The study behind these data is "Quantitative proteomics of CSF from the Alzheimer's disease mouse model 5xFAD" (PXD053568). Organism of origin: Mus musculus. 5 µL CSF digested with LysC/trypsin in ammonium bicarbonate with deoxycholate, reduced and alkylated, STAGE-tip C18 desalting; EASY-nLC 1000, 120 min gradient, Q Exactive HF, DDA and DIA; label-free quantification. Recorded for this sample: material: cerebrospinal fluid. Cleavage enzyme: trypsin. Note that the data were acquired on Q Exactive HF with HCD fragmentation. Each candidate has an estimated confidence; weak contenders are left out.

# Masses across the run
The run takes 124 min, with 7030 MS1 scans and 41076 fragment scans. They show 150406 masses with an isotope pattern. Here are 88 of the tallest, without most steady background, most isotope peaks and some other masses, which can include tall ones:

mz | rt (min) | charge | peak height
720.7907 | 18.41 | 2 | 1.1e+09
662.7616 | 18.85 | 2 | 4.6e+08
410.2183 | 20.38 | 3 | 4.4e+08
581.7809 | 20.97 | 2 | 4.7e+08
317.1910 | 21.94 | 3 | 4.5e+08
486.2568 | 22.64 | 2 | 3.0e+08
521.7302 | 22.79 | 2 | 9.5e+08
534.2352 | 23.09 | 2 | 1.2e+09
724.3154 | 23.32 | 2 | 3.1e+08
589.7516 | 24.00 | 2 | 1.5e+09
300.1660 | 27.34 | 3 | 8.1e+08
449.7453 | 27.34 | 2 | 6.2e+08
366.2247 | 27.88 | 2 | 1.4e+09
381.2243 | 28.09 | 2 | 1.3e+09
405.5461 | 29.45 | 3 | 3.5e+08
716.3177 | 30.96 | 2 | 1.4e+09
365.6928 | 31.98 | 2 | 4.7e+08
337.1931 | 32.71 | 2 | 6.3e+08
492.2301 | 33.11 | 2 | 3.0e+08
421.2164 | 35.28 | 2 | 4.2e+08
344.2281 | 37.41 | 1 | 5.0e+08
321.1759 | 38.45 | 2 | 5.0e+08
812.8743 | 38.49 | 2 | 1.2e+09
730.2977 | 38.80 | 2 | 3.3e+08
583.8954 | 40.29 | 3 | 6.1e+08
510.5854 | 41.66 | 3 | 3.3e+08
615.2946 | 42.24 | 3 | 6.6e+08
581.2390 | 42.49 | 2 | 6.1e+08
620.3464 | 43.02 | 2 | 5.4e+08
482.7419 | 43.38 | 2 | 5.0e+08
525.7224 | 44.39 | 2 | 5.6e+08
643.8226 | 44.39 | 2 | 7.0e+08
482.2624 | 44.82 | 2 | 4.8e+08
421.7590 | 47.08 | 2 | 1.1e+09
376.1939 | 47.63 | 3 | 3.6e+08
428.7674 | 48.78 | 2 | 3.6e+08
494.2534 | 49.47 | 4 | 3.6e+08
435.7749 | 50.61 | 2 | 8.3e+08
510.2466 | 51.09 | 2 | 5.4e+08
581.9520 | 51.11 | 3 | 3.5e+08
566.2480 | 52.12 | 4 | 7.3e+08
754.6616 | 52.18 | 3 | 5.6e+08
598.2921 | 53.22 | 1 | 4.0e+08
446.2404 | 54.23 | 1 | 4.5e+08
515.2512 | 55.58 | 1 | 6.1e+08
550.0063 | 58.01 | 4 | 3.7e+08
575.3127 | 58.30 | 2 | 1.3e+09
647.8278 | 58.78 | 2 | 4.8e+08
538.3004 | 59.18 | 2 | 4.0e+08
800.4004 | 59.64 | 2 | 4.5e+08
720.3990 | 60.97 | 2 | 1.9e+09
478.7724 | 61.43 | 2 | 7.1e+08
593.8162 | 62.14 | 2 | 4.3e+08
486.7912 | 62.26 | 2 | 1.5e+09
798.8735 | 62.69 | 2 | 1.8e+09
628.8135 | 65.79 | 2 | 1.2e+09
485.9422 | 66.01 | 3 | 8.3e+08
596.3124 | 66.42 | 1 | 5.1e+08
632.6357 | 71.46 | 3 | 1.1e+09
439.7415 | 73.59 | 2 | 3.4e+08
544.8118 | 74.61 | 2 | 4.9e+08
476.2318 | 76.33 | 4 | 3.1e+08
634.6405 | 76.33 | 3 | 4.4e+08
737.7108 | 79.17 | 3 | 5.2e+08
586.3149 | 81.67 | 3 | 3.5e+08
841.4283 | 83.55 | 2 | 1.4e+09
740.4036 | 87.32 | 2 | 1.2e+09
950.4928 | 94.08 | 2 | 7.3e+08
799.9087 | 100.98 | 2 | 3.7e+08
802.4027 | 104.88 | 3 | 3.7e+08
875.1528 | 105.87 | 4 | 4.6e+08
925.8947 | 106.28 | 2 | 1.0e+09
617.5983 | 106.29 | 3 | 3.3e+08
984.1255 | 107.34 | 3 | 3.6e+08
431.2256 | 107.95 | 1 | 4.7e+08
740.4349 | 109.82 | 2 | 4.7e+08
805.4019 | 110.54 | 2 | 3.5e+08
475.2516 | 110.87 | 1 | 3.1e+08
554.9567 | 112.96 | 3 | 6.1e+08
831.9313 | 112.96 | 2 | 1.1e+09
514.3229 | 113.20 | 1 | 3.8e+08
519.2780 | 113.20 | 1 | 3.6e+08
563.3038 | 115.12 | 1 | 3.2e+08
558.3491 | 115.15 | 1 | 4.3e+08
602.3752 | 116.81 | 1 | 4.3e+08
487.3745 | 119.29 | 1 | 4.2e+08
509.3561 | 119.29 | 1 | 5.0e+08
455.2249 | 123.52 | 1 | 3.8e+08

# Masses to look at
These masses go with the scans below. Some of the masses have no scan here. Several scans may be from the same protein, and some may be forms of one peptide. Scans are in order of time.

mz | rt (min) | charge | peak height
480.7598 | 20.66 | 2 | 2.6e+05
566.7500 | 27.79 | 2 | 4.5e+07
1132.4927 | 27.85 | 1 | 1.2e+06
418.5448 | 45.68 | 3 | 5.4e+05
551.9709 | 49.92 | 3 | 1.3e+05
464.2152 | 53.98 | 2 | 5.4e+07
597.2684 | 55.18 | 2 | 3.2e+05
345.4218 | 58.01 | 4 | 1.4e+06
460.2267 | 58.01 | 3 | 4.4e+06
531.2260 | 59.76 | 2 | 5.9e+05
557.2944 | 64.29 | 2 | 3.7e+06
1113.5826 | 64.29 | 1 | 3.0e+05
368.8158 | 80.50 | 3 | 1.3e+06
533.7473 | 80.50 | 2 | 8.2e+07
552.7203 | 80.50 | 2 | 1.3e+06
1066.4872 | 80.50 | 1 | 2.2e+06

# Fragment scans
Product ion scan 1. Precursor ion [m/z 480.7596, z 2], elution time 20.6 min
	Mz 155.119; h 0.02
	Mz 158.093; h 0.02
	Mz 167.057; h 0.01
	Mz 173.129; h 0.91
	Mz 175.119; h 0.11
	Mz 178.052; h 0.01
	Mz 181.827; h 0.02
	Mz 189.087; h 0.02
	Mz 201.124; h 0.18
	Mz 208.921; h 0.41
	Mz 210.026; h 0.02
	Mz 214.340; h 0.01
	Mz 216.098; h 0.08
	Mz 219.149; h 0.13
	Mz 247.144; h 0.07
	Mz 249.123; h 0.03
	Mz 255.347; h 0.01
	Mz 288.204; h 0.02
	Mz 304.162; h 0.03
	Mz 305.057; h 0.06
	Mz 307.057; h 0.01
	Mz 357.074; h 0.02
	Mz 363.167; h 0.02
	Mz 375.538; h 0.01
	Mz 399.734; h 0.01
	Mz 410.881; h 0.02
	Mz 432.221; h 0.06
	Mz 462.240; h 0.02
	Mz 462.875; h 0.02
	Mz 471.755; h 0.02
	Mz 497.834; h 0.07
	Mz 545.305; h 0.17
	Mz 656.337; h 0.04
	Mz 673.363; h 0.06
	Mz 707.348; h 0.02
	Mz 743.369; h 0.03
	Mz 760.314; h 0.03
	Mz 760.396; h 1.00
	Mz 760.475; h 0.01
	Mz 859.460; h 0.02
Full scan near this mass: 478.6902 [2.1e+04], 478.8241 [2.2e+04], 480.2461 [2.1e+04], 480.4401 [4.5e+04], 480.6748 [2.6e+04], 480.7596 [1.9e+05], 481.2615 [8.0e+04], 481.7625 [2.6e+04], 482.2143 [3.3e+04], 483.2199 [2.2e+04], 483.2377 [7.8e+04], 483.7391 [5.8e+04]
Candidate: TVSQLQER
ID confidence: high, 99%
Peak identities: 175.119 y1, 304.162 y2, 432.221 y3, 545.305 y4, 673.363 y5, 760.396 y6, 859.460 y7, 201.124 b2, 158.093 y1-NH3, 656.337 y5-NH3, 743.369 y6-NH3, 173.129 a2, 471.755 parent-H2O²⁺, 216.098 internal-SQ

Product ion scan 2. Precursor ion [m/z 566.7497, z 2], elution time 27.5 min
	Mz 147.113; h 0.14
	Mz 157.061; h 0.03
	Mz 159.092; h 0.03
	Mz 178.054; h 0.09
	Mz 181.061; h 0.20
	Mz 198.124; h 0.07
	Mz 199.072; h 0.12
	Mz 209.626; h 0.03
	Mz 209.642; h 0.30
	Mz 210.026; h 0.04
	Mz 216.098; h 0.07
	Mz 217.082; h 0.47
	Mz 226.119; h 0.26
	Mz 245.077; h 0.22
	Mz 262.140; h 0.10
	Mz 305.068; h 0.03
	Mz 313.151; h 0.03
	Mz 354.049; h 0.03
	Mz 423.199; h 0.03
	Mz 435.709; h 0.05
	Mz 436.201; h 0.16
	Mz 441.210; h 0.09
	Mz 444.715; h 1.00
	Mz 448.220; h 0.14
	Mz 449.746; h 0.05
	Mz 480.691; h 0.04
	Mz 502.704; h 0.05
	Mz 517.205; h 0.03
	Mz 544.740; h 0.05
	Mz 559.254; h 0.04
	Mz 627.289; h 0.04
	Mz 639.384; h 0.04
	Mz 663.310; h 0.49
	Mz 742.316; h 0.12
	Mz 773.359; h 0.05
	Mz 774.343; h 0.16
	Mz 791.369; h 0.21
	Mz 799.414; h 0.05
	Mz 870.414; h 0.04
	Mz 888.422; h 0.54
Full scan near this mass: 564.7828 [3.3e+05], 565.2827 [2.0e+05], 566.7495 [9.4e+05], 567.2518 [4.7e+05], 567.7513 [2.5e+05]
Candidate: DEPQSQWDK
ID confidence: high, 99%
Peak identities: 147.113 y1, 262.140 y2, 448.220 y3, 663.310 y5, 791.369 y6, 888.422 y7, 444.715 y7²⁺, 245.077 b2, 559.254 y4-NH3, 773.359 y6-H2O, 774.343 y6-NH3, 870.414 y7-H2O, 435.709 y7-H2O²⁺, 436.201 y7-NH3²⁺, 217.082 a2, 198.124 internal-PQ-CO, 216.098 internal-QS, 226.119 internal-PQ, 313.151 internal-PQS, 441.210 internal-PQSQ, 517.205 internal-SQWD, 627.289 internal-PQSQW, 742.316 internal-PQSQWD, 159.092 imm. W

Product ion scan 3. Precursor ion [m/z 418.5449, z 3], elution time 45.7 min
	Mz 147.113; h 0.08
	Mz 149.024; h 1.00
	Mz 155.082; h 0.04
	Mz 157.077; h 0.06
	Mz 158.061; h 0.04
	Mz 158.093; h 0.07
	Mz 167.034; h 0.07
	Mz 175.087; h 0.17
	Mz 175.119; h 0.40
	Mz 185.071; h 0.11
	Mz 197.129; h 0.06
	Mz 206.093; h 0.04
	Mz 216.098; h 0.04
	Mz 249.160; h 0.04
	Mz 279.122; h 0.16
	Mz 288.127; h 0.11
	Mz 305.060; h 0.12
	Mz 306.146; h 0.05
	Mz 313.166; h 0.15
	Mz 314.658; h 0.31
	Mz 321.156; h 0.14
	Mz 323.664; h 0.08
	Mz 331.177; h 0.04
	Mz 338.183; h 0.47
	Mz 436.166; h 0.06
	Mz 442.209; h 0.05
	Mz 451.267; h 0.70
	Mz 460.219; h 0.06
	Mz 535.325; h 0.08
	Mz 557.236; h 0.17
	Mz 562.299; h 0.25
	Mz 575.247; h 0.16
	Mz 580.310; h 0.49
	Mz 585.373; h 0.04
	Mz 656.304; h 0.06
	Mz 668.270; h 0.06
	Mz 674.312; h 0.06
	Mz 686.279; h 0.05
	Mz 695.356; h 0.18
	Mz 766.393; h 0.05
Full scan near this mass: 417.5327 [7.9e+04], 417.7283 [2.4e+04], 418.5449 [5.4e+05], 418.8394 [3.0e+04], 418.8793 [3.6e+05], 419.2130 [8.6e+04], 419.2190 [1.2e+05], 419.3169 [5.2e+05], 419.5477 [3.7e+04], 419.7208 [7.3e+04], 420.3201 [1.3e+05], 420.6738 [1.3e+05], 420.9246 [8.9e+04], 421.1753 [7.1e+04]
Candidate: W(ox)KEDVELYR
ID confidence: medium, 75%
Peak identities: 175.119 y1, 338.183 y2, 451.267 y3, 580.310 y4, 331.177 b2, 460.219 b3, 575.247 b4, 288.127 b4²⁺, 674.312 b5, 158.093 y1-NH3, 321.156 y2-NH3, 562.299 y4-H2O, 313.166 b2-H2O, 442.209 b3-H2O, 557.236 b4-H2O, 279.122 b4-H2O²⁺, 656.304 b5-H2O, 175.087 a1

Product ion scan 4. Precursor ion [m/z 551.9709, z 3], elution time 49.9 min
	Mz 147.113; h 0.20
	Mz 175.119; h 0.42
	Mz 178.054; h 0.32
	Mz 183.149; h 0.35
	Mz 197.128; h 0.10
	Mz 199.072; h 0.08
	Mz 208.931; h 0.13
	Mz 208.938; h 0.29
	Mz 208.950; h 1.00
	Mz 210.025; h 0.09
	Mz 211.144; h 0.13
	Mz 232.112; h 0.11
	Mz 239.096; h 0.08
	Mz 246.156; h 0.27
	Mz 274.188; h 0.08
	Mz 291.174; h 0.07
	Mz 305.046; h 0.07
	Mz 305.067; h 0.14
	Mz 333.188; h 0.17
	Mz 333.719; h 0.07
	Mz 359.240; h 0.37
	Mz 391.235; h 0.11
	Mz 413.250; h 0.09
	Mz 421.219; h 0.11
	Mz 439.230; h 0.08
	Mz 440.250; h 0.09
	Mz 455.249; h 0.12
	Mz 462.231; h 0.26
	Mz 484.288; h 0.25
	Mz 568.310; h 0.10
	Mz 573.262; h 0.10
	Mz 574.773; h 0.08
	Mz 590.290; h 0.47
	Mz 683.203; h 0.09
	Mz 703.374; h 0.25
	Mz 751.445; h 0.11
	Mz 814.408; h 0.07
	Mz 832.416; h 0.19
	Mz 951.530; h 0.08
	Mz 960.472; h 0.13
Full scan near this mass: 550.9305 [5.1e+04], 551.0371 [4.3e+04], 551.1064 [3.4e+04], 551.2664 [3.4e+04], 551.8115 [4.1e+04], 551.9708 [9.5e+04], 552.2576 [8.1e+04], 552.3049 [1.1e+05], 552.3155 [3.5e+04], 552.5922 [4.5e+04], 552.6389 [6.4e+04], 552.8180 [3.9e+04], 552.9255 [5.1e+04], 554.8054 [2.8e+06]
Candidate: (cam)-QKVAPLGAELQESAR
ID confidence: low, 60%
Close rivals: QK(cam)VAPLGAELQESAR, very low, 10%
The peaks do not settle the modification site.
Peak identities under the best match: 175.119 y1, 246.156 y2, 333.188 y3, 462.231 y4, 590.290 y5, 703.374 y6, 832.416 y7, 960.472 y9, 413.250 b3, 484.288 b4, 291.174 b5²⁺, 751.445 b7, 951.530 b9, 573.262 y5-NH3, 814.408 y7-H2O, 183.149 internal-PL-CO, 211.144 internal-PL

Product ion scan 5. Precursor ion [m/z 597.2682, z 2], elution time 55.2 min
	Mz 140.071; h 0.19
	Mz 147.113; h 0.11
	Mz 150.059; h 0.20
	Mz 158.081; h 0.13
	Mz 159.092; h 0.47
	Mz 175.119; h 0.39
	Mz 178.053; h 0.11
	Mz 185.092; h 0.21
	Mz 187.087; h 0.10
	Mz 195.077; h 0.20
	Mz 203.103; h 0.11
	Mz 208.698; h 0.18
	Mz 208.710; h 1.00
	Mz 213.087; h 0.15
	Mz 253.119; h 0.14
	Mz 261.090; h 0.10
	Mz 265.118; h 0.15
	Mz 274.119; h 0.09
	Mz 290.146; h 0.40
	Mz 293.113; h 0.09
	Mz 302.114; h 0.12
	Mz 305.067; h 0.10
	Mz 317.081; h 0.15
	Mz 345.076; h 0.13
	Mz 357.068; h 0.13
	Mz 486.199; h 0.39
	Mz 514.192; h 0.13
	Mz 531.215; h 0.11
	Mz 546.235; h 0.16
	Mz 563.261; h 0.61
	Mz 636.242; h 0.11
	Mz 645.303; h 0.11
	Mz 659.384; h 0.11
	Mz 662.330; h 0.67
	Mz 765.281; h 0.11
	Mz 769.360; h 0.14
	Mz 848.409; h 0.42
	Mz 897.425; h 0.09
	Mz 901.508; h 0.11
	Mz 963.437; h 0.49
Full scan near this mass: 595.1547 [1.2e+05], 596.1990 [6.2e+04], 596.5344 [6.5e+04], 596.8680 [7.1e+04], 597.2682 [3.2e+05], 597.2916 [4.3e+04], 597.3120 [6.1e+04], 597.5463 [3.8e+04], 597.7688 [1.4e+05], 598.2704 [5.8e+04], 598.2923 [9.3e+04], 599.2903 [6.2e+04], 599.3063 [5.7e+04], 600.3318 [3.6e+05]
Candidate: ETDWVRQEM
ID confidence: high, 99%
Peak identities: 150.059 y1, 563.261 y4, 662.330 y5, 848.409 y6, 963.437 y7, 261.090 y2-H2O, 546.235 y4-NH3, 645.303 y5-NH3, 213.087 b2-H2O, 514.192 b4-H2O, 769.360 b6-H2O, 897.425 b7-H2O, 203.103 a2, 274.119 internal-DW-CO, 302.114 internal-DW, 159.092 imm. W

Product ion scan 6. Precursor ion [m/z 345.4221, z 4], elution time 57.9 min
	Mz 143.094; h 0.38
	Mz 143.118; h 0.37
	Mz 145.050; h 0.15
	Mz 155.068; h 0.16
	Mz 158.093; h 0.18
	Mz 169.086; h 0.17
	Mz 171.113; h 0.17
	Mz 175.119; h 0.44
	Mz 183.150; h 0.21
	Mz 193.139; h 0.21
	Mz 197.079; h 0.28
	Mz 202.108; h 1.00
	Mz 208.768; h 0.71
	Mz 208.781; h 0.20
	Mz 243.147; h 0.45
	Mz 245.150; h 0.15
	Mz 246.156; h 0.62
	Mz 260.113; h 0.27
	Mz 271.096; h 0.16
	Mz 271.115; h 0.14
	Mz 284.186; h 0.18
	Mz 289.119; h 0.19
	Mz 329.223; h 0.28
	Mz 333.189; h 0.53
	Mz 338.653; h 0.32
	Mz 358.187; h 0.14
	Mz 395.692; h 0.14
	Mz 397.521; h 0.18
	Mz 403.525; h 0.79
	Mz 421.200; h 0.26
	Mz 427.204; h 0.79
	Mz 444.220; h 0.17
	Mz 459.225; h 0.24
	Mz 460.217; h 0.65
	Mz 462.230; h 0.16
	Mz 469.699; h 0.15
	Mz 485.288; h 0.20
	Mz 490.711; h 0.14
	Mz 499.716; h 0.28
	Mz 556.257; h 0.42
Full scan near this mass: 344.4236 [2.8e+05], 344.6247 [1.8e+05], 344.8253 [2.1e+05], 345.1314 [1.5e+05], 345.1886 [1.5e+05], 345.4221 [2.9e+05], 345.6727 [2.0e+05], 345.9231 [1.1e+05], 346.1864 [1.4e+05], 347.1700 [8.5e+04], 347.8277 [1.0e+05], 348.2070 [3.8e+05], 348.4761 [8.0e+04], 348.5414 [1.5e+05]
Candidate: VAPLGAELQESAR and a calcium ion in place of two protons (+37.947 Da), position not fixed by the fragments
ID confidence: fairly high, 90%
Peak identities: 175.119 y1, 246.156 y2, 333.189 y3, 462.230 y4, 499.716 y9²⁺, 556.257 y10²⁺, 171.113 b2, 158.093 y1-NH3, 444.220 y4-H2O, 490.711 y9-H2O²⁺, 143.118 a2

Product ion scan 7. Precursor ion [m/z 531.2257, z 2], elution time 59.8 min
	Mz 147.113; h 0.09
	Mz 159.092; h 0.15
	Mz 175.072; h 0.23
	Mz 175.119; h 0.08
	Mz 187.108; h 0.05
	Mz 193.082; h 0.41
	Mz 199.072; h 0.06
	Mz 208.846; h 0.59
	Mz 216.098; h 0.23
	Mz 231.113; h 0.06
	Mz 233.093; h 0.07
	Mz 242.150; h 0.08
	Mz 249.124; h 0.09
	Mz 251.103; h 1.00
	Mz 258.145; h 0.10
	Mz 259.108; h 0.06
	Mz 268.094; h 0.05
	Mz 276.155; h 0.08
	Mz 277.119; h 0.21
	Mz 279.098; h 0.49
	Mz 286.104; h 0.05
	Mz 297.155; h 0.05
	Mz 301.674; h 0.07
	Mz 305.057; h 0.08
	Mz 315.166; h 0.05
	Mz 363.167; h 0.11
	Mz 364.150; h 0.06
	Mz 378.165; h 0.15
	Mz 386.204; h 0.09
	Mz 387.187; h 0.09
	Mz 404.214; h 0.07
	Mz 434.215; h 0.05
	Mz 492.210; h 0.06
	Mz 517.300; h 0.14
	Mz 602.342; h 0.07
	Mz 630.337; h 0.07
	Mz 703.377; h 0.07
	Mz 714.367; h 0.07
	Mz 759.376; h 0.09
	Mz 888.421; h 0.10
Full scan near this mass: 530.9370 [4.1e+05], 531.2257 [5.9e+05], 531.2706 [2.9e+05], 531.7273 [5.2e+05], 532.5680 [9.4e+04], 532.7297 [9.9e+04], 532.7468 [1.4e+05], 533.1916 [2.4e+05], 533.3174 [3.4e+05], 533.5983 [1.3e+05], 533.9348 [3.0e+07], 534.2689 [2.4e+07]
Candidate: DYVSQFESS
ID confidence: very low, 30%
Peak identities: 193.082 y2, 279.098 b2, 378.165 b3, 175.072 y2-H2O, 251.103 a2, 297.155 internal-VSQ-H2O, 315.166 internal-VSQ, 363.167 internal-SQF, 364.150 internal-FES, 492.210 internal-SQFE

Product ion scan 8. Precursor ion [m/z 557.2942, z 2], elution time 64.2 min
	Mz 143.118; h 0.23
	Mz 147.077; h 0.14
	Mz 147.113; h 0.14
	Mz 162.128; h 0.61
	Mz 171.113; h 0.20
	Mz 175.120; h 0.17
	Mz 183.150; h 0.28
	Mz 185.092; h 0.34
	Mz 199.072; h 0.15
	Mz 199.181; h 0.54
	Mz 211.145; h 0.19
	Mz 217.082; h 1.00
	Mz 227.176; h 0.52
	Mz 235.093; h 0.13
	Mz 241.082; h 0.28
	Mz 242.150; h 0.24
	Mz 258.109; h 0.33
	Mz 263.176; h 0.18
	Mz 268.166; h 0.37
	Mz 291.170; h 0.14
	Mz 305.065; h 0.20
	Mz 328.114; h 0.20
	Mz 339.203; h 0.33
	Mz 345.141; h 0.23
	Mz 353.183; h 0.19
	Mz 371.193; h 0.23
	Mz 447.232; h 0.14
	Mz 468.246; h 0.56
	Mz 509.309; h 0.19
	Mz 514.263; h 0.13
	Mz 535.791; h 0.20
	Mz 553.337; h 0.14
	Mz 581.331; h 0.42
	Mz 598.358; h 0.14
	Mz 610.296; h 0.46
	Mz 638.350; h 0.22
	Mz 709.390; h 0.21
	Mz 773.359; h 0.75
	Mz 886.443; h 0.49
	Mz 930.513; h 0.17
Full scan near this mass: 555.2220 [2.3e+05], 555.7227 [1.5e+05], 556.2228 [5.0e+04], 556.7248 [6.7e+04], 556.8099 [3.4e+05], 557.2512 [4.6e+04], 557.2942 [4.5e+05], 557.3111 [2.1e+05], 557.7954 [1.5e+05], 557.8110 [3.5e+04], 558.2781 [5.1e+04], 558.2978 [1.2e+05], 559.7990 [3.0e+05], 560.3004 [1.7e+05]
Candidate: VAPLGAELQES
ID confidence: high, 99%
Peak identities: 235.093 y2, 171.113 b2, 268.166 b3, 509.309 b6, 638.350 b7, 217.082 y2-H2O, 345.141 y3-H2O, 143.118 a2, 242.150 internal-LGA, 258.109 internal-GAE, 339.203 internal-APLG, 353.183 internal-ELQ-H2O, 371.193 internal-ELQ, 468.246 internal-PLGAE, 581.331 internal-PLGAEL

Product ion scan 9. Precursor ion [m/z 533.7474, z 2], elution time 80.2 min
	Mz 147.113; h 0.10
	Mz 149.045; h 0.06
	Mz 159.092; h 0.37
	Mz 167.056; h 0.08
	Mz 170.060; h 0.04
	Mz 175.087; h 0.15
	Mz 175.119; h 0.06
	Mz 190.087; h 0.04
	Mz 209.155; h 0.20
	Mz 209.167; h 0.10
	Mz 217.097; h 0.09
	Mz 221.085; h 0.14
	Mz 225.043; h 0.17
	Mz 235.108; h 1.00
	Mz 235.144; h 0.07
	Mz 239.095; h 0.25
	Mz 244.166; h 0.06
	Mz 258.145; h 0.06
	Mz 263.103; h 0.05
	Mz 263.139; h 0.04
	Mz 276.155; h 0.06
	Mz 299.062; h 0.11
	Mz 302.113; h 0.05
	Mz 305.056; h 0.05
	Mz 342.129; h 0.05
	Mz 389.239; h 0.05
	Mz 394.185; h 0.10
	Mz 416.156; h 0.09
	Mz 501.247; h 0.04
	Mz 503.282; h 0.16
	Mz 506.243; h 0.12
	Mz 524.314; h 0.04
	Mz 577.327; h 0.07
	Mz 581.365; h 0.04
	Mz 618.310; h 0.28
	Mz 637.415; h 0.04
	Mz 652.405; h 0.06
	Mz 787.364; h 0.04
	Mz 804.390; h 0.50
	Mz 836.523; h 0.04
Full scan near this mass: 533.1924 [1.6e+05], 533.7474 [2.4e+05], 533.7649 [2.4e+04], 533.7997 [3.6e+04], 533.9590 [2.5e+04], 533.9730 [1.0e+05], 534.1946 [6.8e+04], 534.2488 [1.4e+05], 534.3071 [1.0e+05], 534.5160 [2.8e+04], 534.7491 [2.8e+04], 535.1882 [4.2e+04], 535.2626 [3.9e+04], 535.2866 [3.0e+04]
Candidate: DFWDNLEK
ID confidence: high, 99%
Peak identities: 147.113 y1, 276.155 y2, 389.239 y3, 503.282 y4, 618.310 y5, 804.390 y6, 263.103 b2, 258.145 y2-H2O, 787.364 y6-NH3, 394.185 y6-NH3²⁺, 235.108 a2, 302.113 internal-WD, 416.156 internal-WDN, 159.092 imm. W

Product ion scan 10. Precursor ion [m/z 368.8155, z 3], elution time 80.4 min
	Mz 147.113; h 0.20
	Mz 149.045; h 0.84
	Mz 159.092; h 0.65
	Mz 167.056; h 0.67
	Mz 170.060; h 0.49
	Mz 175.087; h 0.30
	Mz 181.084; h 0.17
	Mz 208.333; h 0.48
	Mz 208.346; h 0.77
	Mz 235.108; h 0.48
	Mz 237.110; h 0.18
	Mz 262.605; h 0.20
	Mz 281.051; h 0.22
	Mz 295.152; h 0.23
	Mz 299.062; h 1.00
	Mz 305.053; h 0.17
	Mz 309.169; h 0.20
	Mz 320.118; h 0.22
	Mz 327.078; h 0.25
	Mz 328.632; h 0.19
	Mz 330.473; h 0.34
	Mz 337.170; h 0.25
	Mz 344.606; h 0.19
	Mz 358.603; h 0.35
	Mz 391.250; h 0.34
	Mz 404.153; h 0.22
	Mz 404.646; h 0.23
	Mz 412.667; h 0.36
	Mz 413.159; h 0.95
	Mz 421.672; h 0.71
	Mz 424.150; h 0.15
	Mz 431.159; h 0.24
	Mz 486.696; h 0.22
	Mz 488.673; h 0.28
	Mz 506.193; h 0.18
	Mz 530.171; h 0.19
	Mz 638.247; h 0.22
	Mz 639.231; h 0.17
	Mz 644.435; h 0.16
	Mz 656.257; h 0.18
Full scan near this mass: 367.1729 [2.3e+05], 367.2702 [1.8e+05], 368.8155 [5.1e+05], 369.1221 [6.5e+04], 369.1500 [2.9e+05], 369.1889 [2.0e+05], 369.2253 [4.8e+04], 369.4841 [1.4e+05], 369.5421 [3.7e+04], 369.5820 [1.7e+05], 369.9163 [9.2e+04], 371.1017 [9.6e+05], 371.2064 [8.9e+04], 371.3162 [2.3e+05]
Candidate: unassigned

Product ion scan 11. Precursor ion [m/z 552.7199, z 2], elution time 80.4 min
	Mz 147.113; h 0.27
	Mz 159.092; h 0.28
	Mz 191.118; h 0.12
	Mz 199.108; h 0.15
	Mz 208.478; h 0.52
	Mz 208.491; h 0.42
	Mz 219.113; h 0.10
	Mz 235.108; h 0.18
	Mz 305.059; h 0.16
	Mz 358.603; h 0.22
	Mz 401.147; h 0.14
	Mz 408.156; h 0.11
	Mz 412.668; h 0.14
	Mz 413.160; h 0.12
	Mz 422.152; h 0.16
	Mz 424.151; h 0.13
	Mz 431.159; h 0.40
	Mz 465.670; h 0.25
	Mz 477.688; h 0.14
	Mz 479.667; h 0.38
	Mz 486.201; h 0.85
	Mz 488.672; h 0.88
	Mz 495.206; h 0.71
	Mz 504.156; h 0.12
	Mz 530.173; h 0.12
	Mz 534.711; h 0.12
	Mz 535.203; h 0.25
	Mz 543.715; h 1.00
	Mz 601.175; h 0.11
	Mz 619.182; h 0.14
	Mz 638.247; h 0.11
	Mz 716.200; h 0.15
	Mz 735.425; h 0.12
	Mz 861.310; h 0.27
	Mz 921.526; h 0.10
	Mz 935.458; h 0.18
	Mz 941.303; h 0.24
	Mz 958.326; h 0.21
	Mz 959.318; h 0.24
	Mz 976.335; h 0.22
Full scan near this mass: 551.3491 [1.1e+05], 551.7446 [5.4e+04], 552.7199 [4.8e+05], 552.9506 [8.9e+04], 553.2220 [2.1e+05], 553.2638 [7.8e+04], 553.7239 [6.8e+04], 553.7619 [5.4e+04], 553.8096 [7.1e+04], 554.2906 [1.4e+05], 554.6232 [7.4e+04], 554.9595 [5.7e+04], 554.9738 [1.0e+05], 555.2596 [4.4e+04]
Candidate: no peptide assigned

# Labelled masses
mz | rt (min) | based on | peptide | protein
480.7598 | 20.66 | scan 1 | TVSQLQER | Apoa1
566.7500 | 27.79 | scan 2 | DEPQSQWDK | Apoa1
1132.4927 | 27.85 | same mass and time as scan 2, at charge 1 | DEPQSQWDK | Apoa1
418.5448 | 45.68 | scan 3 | W(ox)KEDVELYR (uncertain) | Apoa1, if the peptide is right
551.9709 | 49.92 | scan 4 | (cam)-QKVAPLGAELQESAR (uncertain) | Apoa1, if the peptide is right
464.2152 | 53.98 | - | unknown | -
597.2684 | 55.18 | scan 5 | ETDWVRQEM | Apoa1
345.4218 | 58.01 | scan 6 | VAPLGAELQESAR with a calcium ion in place of two protons (+37.947 Da); the site is not settled | Apoa1
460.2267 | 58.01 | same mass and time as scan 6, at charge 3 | VAPLGAELQESAR and a calcium ion in place of two protons (+37.947 Da), position not fixed by the fragments | Apoa1
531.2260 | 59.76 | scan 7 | DYVSQFESS (only a guess) | Apoa1, if the peptide is right
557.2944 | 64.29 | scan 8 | VAPLGAELQES | Apoa1
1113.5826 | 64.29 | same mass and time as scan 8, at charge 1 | VAPLGAELQES | Apoa1
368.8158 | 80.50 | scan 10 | unknown | -
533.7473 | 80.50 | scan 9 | DFWDNLEK | Apoa1
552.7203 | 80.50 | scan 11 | unknown | -
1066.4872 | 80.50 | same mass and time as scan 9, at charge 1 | DFWDNLEK | Apoa1

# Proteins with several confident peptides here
- Scans 1, 2, 5, 6, 8 and 9: 6 peptides of Apolipoprotein A-I (Apoa1, Q00623). These scans cover residues 25-33, 79-86, 93-109 and 142-154 of its 264 residues. Scans 3, 4 and 7 may belong here too.